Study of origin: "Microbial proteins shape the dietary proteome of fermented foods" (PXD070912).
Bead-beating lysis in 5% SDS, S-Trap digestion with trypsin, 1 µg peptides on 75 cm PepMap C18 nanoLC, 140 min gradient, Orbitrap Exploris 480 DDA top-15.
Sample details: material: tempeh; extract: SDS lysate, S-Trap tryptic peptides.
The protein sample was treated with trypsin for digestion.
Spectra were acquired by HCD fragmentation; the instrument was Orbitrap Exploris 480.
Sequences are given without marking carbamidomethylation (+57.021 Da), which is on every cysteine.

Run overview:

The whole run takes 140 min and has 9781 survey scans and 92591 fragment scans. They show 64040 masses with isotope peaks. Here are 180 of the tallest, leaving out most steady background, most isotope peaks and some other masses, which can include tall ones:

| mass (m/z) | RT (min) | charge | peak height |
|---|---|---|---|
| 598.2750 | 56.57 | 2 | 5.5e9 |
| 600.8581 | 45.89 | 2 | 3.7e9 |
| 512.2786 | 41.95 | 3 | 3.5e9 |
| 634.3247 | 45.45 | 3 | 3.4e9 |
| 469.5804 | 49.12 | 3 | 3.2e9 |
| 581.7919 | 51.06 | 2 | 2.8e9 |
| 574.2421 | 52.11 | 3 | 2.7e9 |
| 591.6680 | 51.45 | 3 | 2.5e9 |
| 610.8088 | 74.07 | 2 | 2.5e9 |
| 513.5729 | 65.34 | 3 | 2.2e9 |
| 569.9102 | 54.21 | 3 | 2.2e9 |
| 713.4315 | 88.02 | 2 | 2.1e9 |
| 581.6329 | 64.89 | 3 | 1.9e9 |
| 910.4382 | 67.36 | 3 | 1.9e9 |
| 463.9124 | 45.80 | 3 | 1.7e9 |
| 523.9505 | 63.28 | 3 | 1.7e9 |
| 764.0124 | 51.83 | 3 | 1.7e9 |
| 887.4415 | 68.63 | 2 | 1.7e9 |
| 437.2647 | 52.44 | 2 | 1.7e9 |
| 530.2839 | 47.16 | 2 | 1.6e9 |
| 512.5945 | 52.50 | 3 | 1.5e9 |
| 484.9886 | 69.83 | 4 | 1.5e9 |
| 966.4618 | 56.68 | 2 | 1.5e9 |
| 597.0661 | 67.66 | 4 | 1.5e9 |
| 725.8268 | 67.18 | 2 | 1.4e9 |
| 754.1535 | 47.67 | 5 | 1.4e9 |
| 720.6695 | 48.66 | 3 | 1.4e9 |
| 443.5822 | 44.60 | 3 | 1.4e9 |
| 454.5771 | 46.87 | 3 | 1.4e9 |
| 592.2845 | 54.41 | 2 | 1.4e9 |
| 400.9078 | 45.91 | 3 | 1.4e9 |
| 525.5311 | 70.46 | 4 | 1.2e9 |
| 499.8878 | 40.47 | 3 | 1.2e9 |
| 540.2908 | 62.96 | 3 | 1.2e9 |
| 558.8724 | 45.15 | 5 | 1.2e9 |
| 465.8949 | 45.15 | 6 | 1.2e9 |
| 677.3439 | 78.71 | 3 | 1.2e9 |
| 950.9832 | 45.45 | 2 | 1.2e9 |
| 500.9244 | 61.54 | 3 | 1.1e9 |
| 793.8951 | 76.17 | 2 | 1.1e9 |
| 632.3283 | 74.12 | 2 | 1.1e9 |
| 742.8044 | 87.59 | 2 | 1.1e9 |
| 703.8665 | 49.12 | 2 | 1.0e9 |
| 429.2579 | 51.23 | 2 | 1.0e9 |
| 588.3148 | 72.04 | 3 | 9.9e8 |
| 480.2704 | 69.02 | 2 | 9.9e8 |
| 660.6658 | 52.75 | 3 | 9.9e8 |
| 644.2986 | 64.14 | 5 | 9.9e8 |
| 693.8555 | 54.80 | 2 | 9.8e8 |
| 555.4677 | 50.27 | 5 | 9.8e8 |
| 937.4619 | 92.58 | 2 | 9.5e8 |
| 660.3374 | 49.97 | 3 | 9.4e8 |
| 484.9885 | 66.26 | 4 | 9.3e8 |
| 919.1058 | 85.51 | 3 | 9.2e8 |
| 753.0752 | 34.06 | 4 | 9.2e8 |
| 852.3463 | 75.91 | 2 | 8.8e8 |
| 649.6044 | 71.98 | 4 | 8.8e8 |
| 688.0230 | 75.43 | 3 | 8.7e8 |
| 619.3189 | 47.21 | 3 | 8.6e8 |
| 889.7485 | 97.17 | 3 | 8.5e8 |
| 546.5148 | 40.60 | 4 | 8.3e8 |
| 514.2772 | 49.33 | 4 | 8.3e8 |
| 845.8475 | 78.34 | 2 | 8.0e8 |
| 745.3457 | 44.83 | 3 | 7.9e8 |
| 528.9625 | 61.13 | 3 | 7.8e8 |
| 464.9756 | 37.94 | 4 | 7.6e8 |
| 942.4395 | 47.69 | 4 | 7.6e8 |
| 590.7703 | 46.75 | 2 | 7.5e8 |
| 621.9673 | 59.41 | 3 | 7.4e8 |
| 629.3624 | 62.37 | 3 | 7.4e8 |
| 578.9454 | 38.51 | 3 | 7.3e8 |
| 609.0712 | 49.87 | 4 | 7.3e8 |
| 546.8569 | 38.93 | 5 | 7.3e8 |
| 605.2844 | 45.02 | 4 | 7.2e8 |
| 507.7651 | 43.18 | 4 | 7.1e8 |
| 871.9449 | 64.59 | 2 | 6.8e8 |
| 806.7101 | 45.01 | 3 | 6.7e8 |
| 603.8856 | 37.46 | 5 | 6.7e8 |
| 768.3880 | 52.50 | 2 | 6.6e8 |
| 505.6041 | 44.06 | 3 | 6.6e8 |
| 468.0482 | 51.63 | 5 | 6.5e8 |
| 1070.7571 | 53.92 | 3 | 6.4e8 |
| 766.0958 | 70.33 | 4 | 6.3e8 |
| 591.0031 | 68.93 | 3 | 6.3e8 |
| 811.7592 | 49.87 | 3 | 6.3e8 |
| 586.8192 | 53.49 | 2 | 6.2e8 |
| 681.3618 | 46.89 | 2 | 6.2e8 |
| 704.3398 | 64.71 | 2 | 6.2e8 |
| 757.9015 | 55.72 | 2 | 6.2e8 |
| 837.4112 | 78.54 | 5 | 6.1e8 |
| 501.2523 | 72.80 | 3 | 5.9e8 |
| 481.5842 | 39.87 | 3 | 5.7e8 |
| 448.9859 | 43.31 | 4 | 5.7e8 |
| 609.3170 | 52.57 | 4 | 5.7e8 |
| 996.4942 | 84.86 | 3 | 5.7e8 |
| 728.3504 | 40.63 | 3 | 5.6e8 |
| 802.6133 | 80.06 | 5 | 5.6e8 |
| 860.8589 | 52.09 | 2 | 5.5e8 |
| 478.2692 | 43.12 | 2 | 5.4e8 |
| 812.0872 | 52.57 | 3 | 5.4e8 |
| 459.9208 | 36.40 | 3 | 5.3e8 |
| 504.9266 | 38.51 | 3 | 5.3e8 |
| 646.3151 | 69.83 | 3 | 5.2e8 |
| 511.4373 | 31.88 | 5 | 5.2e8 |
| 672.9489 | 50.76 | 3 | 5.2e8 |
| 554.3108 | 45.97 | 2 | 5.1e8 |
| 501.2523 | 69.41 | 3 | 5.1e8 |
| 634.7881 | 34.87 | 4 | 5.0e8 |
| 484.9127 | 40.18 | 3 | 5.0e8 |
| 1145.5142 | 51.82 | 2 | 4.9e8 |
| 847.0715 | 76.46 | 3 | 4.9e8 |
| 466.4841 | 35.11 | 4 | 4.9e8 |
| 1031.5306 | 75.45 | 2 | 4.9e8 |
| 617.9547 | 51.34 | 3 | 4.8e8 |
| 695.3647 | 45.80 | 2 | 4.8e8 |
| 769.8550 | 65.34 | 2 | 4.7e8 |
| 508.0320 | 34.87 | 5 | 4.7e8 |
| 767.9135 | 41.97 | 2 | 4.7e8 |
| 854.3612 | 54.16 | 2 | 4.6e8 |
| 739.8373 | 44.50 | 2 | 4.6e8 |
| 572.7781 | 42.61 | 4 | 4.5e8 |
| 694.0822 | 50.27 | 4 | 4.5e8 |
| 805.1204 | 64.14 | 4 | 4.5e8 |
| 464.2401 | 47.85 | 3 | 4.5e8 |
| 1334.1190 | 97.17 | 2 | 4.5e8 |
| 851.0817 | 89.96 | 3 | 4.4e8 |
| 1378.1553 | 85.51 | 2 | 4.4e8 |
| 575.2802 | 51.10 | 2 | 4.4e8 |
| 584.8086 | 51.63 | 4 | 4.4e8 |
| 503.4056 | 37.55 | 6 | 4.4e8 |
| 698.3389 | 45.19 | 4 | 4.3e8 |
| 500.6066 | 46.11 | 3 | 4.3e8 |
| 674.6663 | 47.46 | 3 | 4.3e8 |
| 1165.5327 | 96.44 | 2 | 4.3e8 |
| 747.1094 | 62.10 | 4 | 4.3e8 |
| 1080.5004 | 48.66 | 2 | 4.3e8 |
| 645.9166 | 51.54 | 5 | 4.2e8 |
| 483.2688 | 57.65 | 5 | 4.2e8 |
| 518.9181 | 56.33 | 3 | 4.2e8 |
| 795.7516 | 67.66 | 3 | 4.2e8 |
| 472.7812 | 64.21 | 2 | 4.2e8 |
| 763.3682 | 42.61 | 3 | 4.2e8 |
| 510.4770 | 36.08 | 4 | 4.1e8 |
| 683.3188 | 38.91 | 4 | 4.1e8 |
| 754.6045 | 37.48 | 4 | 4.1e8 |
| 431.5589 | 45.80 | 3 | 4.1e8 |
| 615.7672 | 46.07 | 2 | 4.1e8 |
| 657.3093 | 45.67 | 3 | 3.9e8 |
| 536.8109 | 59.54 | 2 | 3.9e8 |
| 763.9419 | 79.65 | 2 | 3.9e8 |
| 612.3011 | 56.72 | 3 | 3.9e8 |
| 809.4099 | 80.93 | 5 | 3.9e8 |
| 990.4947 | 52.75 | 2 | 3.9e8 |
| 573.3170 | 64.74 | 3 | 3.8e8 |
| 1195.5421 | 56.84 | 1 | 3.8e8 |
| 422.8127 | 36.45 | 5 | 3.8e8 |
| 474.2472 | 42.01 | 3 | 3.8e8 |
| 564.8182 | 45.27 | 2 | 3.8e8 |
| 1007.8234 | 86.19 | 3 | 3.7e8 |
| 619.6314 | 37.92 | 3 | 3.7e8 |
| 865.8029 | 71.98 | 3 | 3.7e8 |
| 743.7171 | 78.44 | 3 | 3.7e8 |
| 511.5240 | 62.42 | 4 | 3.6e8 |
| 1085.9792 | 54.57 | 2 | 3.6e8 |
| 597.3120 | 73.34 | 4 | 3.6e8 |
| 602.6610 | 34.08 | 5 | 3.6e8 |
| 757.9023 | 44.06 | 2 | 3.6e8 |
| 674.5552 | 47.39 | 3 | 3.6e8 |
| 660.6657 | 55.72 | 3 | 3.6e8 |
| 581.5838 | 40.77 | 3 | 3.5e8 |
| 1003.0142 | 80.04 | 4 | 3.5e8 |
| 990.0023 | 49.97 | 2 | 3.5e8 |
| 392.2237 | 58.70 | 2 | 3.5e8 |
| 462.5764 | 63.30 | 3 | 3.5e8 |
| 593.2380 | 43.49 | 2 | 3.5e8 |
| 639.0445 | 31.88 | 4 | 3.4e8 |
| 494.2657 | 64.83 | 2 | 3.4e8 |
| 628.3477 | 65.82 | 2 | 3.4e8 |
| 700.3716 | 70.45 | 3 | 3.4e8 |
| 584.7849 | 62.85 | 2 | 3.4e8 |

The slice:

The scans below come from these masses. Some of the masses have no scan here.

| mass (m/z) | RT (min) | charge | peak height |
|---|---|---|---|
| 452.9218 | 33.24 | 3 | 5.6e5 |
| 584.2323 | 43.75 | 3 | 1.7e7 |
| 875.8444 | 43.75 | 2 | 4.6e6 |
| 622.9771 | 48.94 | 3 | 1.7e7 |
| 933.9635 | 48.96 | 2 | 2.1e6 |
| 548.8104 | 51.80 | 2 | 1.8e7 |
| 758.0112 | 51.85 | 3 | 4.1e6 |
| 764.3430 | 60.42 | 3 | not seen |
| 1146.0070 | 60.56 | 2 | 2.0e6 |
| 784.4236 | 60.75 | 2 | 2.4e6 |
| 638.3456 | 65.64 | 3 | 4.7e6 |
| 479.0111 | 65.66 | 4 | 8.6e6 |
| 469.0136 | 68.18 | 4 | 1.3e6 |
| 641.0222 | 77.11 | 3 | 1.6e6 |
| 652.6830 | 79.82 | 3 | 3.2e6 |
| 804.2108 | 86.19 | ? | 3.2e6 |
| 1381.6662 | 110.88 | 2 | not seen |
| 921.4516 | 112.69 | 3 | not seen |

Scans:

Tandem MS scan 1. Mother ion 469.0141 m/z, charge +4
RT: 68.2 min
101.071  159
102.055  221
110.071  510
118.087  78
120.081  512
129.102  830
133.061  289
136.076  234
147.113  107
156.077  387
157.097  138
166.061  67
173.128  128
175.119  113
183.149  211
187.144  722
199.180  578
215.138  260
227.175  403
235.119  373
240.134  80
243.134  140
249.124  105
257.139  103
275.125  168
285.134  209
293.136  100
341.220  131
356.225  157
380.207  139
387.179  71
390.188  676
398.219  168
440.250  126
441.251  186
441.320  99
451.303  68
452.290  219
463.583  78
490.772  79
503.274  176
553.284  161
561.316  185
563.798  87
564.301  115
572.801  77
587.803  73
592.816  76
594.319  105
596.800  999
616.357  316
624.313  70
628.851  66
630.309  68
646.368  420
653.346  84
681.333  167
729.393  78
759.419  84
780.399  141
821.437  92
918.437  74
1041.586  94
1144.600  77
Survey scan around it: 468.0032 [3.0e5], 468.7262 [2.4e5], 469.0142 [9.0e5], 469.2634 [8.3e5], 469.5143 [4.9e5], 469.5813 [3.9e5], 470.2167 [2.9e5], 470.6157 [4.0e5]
Fragment ions: y1 (156.077), y2 (293.136), y3 (390.188), y4 (503.274), y5 (616.357), y9 (1041.586), y11++ (628.851), y13++ (759.419), b2 (227.175), b3 (356.225), b10 (1144.600), b10++ (572.801), y2-H2O (275.125), b10-H2O++ (563.798), b10-NH3++ (564.301), a2 (199.180), immonium E (102.055), immonium H (110.071), immonium F (120.081)
Sequence: ILEFNSKPNTLLLPHH (prob. 0.99)

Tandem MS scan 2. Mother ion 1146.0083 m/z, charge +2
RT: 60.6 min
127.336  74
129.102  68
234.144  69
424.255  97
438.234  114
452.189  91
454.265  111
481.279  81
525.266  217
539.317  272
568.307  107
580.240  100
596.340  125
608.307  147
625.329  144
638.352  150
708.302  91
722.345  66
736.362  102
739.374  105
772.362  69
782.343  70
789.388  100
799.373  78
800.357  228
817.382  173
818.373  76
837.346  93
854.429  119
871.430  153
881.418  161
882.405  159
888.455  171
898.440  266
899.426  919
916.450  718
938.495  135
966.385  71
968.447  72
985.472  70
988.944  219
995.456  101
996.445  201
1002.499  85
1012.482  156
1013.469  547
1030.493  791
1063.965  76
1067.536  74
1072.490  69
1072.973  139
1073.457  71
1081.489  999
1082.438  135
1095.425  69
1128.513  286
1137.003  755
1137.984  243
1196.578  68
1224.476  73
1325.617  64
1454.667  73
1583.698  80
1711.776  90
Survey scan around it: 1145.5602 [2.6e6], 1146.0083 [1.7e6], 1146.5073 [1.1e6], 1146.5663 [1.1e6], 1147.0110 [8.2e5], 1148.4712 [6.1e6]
Fragment ions: y2 (234.144), y4 (438.234), y5 (525.266), y6 (638.352), y10 (938.495), y11 (1067.536), y12 (1196.578), y13 (1325.617), y14 (1454.667), y15 (1583.698), y16 (1711.776), y18++ (988.944), y20++ (1081.489), b4 (452.189), b5 (580.240), b6 (708.302), b7 (837.346), b8 (966.385), b9 (1095.425), b10 (1224.476), y1-H2O (129.102), y20-H2O++ (1072.490), b20-H2O++ (1063.965), prec-H2O++ (1137.003)
Sequence: Q(deam)GQHQQEEEEEGGSVLSGFSK (prob. 0.75) or QGQ(deam)HQQEEEEEGGSVLSGFSK (prob. 0.20)
The site of the modification is ambiguous.

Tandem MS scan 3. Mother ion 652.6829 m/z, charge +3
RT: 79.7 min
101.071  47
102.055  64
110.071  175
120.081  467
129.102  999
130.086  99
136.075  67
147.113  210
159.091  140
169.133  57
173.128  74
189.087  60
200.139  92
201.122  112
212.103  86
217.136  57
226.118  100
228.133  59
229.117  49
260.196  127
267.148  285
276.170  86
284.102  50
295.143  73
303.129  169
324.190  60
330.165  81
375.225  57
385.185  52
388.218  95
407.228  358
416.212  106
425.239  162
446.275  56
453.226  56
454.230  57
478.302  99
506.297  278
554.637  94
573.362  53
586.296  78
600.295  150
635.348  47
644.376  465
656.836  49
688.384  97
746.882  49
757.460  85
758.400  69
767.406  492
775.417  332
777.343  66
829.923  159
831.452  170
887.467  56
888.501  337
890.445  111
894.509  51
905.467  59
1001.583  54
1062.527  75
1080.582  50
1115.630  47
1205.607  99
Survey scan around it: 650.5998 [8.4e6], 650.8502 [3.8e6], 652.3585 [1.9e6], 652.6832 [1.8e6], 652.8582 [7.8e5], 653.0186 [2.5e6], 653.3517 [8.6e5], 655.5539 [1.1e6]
Fragment ions: y1 (147.113), y2 (260.196), y3 (446.275), y5 (644.376), y6 (757.460), y7 (894.509), y9 (1080.582), y13++ (767.406), y14++ (831.452), y14+++ (554.637), b2 (295.143), b9 (1062.527), b10++ (600.295), b11++ (656.836), b15++ (905.467), y1-H2O (129.102), y1-NH3 (130.086), y13-H2O++ (758.400), b13-H2O++ (746.882), a2 (267.148), internal PTW (385.185), internal PNLE (454.230), immonium E (102.055), immonium H (110.071), immonium F (120.081), immonium W (159.091)
Sequence: FFKPNLEADHIPTWLK (prob. 0.99)
Another precursor seems to contribute: TSNILSDVVDLK, charge 2, m/z 652.36; its peaks: b2 (189.087), b3 (303.129), y3 (375.225), b4 (416.212), y5 (573.362), y6 (688.384), y7 (775.417), y8 (888.501), y9 (1001.583), y10 (1115.630)

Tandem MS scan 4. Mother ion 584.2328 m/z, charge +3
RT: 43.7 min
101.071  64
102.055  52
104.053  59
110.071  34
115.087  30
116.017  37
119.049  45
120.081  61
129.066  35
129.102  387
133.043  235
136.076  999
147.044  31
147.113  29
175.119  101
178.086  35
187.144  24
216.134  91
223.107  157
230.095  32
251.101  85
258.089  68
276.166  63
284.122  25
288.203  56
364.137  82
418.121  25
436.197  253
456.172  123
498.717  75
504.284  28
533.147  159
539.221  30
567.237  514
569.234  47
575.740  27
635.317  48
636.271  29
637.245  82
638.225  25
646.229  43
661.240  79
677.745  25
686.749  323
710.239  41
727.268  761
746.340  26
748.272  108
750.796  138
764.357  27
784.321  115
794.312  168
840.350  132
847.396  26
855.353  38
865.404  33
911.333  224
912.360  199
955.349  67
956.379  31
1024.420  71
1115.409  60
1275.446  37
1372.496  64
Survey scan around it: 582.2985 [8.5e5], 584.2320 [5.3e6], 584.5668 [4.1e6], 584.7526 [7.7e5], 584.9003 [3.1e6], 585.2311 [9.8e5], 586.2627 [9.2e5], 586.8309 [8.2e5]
Fragment ions: y1 (175.119), y2 (276.166), y3 (436.197), y4 (567.237), y4++ (284.122), y5 (727.268), y5++ (364.137), y6 (840.350), y8 (1115.409), y9 (1275.446), y9++ (638.225), y10 (1372.496), y10++ (686.749), y11++ (750.796), y12++ (794.312), b2 (251.101), b7 (911.333), b7++ (456.172), b8 (1024.420), y5-NH3 (710.239), y10-H2O++ (677.745), a2 (223.107), internal SK (216.134), internal PC-CO (230.095), internal PC (258.089), internal PCC (418.121), internal PCCD (533.147), internal PCCDL (646.229), immonium M (104.053), immonium C(cam) (133.043), immonium Y (136.076)
Sequence: YSKPCCDLCMCTR (prob. 0.99)

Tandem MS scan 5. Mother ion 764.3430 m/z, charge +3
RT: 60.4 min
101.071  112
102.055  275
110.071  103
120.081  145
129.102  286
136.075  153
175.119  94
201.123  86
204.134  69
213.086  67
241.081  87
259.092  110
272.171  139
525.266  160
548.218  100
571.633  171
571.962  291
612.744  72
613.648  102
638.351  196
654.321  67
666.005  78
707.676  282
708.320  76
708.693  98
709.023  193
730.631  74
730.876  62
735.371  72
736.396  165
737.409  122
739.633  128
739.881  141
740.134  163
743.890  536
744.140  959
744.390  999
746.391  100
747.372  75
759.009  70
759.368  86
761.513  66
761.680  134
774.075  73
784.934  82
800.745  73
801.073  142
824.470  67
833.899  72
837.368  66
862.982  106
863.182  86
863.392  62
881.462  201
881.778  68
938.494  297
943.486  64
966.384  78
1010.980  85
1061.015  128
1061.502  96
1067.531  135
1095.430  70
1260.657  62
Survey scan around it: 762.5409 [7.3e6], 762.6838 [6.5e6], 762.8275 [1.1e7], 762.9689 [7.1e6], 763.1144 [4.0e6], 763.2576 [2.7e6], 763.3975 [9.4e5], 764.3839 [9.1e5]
Fragment ions: y5 (525.266), y6 (638.351), y7 (737.409), y9 (881.462), y10 (938.494), y11 (1067.531), b8 (966.384), b9 (1095.430), b9++ (548.218), b10++ (612.744), y1-H2O (129.102), a1 (102.055), immonium Q (101.071), immonium H (110.071), immonium F (120.081)
Sequence: Q(deam)GQHQQEEEEEGGSVLSGFSK (prob. 0.25) or QGQHQQ(deam)EEEEEGGSVLSGFSK (prob. 0.20) or QGQHQ(deam)QEEEEEGGSVLSGFSK (prob. 0.20) or QGQ(deam)HQQEEEEEGGSVLSGFSK (prob. 0.20)
The site of the modification is ambiguous.

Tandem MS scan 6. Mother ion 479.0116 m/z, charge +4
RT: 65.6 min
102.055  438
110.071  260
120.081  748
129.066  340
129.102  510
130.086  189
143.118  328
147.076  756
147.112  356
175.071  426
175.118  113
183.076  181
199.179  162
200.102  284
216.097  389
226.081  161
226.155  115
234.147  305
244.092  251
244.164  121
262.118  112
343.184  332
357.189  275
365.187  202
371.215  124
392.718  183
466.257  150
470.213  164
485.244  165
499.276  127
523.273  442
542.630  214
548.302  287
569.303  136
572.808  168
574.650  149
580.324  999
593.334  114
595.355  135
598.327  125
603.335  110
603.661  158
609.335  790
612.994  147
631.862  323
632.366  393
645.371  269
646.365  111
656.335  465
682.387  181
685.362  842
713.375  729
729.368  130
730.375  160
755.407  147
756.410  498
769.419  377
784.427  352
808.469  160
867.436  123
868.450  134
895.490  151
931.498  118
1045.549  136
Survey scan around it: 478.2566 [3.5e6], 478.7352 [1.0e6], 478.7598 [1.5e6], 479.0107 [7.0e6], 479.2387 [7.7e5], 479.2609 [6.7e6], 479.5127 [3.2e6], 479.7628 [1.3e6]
Fragment ions: y1 (147.112), y2 (234.147), y5 (548.302), y6 (685.362), y6++ (343.184), y7 (784.427), y7++ (392.718), y8 (931.498), y8++ (466.257), y9 (1045.549), y9++ (523.273), y10++ (572.808), y14+++ (542.630), y15+++ (580.324), y16+++ (609.335), b2 (175.071), b6 (656.335), b7 (769.419), y1-H2O (129.102), y1-NH3 (130.086), a2 (147.076), internal NF (262.118), immonium H (110.071), immonium F (120.081)
Sequence: SSIRPDIVNFVHSNISK (prob. 0.99)

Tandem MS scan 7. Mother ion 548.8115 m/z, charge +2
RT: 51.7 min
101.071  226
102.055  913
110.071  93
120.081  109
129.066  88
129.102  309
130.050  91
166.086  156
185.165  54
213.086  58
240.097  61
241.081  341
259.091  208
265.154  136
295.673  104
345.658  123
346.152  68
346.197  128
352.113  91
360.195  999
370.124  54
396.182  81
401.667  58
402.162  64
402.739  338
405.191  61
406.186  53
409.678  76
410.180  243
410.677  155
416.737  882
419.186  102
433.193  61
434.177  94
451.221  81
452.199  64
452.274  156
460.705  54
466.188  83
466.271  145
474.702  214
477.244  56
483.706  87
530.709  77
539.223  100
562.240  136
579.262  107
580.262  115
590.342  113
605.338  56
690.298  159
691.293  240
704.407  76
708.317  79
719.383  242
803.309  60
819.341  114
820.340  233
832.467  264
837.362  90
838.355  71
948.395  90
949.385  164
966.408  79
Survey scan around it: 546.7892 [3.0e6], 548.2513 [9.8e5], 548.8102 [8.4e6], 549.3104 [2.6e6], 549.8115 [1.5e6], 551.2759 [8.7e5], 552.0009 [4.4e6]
Fragment ions: y1 (166.086), y2 (265.154), b2 (129.066), b6 (590.342), b6++ (295.673), b7 (719.383), b7++ (360.195), b8 (832.467), b8++ (416.737), b9++ (466.271), a2 (101.071), internal PHEL (477.244), immonium E (102.055), immonium H (110.071), immonium F (120.081)
Sequence: AGVKPHELVF (prob. 0.99)

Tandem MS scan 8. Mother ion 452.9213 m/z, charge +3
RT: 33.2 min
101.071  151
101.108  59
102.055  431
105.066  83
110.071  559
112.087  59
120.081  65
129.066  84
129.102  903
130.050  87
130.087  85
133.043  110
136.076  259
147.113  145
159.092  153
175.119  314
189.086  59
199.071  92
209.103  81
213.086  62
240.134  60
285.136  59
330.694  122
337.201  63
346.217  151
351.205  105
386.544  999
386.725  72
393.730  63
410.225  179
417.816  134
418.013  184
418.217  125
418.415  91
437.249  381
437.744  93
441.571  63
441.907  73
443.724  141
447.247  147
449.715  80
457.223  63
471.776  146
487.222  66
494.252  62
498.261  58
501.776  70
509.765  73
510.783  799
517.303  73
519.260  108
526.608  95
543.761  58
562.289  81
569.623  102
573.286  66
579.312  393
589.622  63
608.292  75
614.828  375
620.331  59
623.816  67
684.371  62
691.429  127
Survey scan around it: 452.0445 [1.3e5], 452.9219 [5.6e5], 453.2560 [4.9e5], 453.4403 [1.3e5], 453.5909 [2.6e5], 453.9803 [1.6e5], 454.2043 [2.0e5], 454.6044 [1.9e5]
Fragment ions: y1 (175.119), y6++ (351.205), y7++ (386.725), y8++ (437.249), y9++ (510.783), y10++ (579.312), y10+++ (386.544), y11++ (614.828), y11+++ (410.225), b3 (337.201), y9-H2O++ (501.776), a1 (101.108), prec-NH3+++ (447.247), internal AHFT (457.223), immonium H (110.071), immonium R-NH3 (112.087), immonium F (120.081)
Sequence: KAHFTAPSSVRR (prob. 0.99)

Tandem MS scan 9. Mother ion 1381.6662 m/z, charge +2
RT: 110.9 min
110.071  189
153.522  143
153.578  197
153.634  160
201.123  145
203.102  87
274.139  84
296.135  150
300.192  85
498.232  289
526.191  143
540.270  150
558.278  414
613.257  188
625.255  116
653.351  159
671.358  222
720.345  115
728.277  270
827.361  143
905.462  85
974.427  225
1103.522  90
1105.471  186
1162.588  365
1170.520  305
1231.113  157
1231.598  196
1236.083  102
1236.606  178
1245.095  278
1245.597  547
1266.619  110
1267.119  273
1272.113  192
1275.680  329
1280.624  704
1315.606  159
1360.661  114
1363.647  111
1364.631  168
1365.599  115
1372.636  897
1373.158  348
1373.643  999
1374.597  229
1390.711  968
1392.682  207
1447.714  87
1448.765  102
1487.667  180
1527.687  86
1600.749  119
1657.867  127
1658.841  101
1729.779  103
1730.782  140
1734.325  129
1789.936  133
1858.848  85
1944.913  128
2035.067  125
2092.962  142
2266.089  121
Fragment ions: y2 (203.102), y3 (274.139), y5 (498.232), y6 (613.257), y7 (728.277), y8 (827.361), y9 (974.427), y10 (1105.471), y12 (1315.606), y13 (1372.636), y14 (1487.667), y15 (1600.749), y16 (1729.779), y18 (1944.913), b2 (201.123), b3 (300.192), b5 (558.278), b6 (671.358), b8 (905.462), b10 (1162.588), b11 (1275.680), b12 (1390.711), b13 (1447.714), b15 (1657.867), b18 (2035.067), b22++ (1245.095), b23++ (1280.624), b5-H2O (540.270), b6-H2O (653.351), b22-H2O++ (1236.083), b22-NH3++ (1236.606), b23-NH3++ (1272.113), prec-NH3++ (1373.158), internal SHA (296.135), immonium H (110.071), b22++ M+1 (1245.597), y13 M+1 (1373.643), y16 M+1 (1730.782)
Sequence: TVVEEIFSKELDGPIMFVDDSHAPS (prob. 0.99)

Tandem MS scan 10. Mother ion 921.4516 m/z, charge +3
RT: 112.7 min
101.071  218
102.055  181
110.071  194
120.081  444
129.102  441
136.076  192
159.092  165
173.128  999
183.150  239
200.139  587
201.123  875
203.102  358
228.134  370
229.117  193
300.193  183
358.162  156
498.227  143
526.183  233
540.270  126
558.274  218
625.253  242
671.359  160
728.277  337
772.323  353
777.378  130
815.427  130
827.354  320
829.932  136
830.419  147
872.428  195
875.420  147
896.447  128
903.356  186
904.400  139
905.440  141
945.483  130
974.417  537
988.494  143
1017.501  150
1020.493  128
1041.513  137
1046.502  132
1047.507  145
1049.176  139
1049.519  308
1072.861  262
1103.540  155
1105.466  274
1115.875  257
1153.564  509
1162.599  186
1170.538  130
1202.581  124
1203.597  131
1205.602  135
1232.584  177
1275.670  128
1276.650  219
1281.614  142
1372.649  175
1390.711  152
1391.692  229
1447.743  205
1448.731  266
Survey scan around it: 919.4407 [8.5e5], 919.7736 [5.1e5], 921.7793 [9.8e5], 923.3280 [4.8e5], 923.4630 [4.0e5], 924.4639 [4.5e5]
Same neutral mass as scan 9, at another charge, but 2 min later. Shared peaks include scan 9's b12, b13, y2, y5, y7, y8, y9 and y10.
Fragment ions: y2 (203.102), y5 (498.227), y7 (728.277), y8 (827.354), y9 (974.417), y10 (1105.466), y19++ (1046.502), y23++ (1281.614), b2 (201.123), b3 (300.193), b5 (558.274), b6 (671.359), b10 (1162.599), b11 (1275.670), b12 (1390.711), b13 (1447.743), b5-H2O (540.270), a2 (173.128), internal VE (229.117), internal VEE (358.162), immonium E (102.055), immonium H (110.071), immonium F (120.081)
Sequence: TVVEEIFSKELDGPIMFVDDSHAPS (prob. 0.99)

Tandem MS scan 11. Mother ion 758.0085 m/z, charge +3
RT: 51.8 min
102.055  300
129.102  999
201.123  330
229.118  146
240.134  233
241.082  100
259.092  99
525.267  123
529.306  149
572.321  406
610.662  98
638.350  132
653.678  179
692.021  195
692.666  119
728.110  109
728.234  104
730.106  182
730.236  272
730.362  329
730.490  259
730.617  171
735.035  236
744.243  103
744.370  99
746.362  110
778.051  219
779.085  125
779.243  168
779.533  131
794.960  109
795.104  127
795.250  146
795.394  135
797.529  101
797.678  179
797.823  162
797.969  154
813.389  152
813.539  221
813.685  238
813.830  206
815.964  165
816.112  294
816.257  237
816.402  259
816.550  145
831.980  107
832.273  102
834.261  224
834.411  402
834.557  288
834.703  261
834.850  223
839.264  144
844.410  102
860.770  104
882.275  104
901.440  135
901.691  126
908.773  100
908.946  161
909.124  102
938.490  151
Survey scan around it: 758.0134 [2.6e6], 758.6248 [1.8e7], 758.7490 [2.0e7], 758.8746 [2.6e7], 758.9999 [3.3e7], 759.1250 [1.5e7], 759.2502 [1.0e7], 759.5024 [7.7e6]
Fragment ions: y5 (525.267), y6 (638.350), y10 (938.490), y1-H2O (129.102), immonium E (102.055)
Sequence: QGQHQQE(-h2o)EEEEGGSVLSGFSK (prob. 0.05) or QGQHQQEE(-h2o)EEEGGSVLSGFSK (prob. 0.05) or QGQHQQEEE(-h2o)EEGGSVLSGFSK (prob. 0.05) or QGQHQQEEEE(-h2o)EGGSVLSGFSK (prob. 0.05)
The site of the modification is ambiguous.

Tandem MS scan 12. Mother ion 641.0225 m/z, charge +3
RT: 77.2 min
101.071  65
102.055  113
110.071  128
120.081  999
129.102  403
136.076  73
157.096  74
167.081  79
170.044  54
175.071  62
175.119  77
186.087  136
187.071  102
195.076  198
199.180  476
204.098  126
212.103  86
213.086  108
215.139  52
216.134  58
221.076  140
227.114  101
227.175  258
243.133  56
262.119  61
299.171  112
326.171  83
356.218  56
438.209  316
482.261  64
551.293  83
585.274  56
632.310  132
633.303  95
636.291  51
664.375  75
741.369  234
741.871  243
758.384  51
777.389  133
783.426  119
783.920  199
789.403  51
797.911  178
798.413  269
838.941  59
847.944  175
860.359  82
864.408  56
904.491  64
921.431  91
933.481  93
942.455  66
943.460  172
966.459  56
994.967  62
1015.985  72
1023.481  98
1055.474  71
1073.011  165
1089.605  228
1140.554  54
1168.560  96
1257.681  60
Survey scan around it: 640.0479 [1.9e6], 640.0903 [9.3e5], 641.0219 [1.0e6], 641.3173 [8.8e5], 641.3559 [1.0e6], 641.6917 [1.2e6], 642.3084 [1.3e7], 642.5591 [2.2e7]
Fragment ions: y2 (227.114), y4 (438.209), y5 (551.293), y6 (664.375), y10 (1089.605), y14++ (783.426), y15++ (847.944), y16++ (904.491), b2 (227.175), b3 (356.218), b11 (1257.681), y15-H2O++ (838.941), a2 (199.180), immonium E (102.055), immonium H (110.071), immonium F (120.081), y14++ M+1 (783.920)
Sequence: ILEFNSKPNTLLLPNHA (prob. 0.99)

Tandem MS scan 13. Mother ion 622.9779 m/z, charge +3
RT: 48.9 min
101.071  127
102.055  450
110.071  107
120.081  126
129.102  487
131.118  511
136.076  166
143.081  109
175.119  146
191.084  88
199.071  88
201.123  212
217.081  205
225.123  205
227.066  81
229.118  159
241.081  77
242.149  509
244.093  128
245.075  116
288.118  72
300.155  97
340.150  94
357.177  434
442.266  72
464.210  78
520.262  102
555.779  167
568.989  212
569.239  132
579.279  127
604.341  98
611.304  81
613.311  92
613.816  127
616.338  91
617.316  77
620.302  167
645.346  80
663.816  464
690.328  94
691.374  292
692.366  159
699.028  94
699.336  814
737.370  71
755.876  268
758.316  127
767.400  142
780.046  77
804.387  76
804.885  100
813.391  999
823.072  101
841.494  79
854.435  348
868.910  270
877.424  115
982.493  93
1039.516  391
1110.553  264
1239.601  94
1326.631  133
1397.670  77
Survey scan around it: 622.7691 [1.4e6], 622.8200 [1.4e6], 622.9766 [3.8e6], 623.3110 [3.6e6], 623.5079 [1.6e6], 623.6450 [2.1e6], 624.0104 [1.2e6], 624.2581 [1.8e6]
Fragment ions: y1 (175.119), y5 (604.341), y6 (691.374), y7 (854.435), y8 (982.493), y9 (1039.516), y9++ (520.262), y10 (1110.553), y10++ (555.779), y11 (1239.601), y11++ (620.302), y12 (1326.631), y12++ (663.816), y13 (1397.670), y13++ (699.336), y14++ (755.876), y15++ (813.391), y16++ (877.424), b2 (242.149), b3 (357.177), y13-H2O++ (690.328), y15-H2O++ (804.387), y15-NH3++ (804.885), y16-NH3++ (868.910), b2-NH3 (225.123), b3-NH3 (340.150), b6-NH3 (611.304), internal SE-H2O (199.071), internal DI-CO (201.123), internal SE (217.081), internal DI (229.118), internal QD (244.093), internal ASE (288.118), internal DIA (300.155), immonium Q (101.071), immonium E (102.055), immonium Y (136.076)
Sequence: LQDIASEAGQYSTEKAR (prob. 0.99)

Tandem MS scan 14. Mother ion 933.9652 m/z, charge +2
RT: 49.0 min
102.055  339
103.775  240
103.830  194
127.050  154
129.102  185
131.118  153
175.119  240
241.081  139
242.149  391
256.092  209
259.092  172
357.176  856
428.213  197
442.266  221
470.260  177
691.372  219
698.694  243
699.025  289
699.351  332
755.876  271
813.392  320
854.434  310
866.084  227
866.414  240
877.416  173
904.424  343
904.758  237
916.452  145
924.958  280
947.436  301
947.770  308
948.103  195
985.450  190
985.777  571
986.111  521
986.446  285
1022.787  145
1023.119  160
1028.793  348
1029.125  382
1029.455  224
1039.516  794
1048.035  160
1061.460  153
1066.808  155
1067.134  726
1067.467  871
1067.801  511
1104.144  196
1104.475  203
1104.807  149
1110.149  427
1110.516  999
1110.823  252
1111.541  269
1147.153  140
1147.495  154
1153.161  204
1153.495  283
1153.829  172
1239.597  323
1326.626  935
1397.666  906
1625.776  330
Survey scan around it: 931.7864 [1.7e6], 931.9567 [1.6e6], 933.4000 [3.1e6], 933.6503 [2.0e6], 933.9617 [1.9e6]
Same neutral mass as scan 13, at another charge and at about the same time. Recurring here: that scan's y7, y9, y11, y12, y13, y14++, y15++ and y16++.
Fragment ions: y1 (175.119), y6 (691.372), y7 (854.434), y9 (1039.516), y11 (1239.597), y12 (1326.626), y13 (1397.666), y14++ (755.876), y15 (1625.776), y15++ (813.392), y16++ (877.416), b2 (242.149), b3 (357.176), b4 (470.260), a4 (442.266), prec-H2O++ (924.958), internal QDIA (428.213), immonium E (102.055)
Sequence: LQDIASEAGQYSTEKAR (prob. 0.99)

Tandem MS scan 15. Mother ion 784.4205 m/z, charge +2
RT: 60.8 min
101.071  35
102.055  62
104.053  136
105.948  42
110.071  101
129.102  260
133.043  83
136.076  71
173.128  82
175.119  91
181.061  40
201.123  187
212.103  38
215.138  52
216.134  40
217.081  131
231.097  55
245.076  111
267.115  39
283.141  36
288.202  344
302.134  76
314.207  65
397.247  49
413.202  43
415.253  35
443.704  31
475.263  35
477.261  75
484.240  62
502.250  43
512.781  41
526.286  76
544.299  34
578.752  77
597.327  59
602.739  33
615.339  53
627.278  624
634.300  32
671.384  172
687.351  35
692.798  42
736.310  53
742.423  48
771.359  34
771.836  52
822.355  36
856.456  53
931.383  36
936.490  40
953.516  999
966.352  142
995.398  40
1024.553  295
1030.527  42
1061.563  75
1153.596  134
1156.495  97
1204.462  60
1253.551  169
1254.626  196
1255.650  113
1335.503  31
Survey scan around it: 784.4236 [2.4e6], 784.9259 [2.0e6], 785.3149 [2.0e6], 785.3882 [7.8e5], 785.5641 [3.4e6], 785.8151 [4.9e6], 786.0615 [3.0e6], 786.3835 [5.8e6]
Fragment ions: y1 (175.119), y4 (475.263), y6 (671.384), y7 (742.423), y8 (856.456), y9 (953.516), y9++ (477.261), y10 (1024.553), y10++ (512.781), y11 (1153.596), b2 (201.123), b3 (314.207), b4 (415.253), b5 (544.299), b6 (615.339), y9-NH3 (936.490), b4-H2O (397.247), b5-H2O (526.286), b6-H2O (597.327), a2 (173.128), internal PN (212.103), internal IT (215.138), internal TE (231.097), internal APN (283.141), internal TEA (302.134), immonium Q (101.071), immonium E (102.055)
Sequence: SLITEAPNAPVTAQR (prob. 0.99)

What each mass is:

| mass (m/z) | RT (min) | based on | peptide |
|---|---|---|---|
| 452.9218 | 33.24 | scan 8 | KAHFTAPSSVRR |
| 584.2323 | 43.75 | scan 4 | YSKPCCDLCMCTR |
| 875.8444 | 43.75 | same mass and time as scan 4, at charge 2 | YSKPCCDLCMCTR |
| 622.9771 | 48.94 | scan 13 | LQDIASEAGQYSTEKAR |
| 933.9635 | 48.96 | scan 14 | LQDIASEAGQYSTEKAR |
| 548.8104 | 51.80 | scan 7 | AGVKPHELVF |
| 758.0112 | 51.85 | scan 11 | QGQHQQE(-h2o)EEEEGGSVLSGFSK (only a guess) |
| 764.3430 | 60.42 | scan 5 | Q(deam)GQHQQEEEEEGGSVLSGFSK (site uncertain) |
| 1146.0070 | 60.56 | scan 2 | Q(deam)GQHQQEEEEEGGSVLSGFSK (site uncertain) |
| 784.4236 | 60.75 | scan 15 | SLITEAPNAPVTAQR |
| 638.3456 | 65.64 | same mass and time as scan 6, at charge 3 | SSIRPDIVNFVHSNISK |
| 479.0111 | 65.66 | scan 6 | SSIRPDIVNFVHSNISK |
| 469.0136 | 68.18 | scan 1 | ILEFNSKPNTLLLPHH |
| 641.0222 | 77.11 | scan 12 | ILEFNSKPNTLLLPNHA |
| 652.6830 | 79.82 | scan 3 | FFKPNLEADHIPTWLK |
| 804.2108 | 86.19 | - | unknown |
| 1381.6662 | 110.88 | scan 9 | TVVEEIFSKELDGPIMFVDDSHAPS |
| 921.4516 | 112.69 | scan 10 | TVVEEIFSKELDGPIMFVDDSHAPS |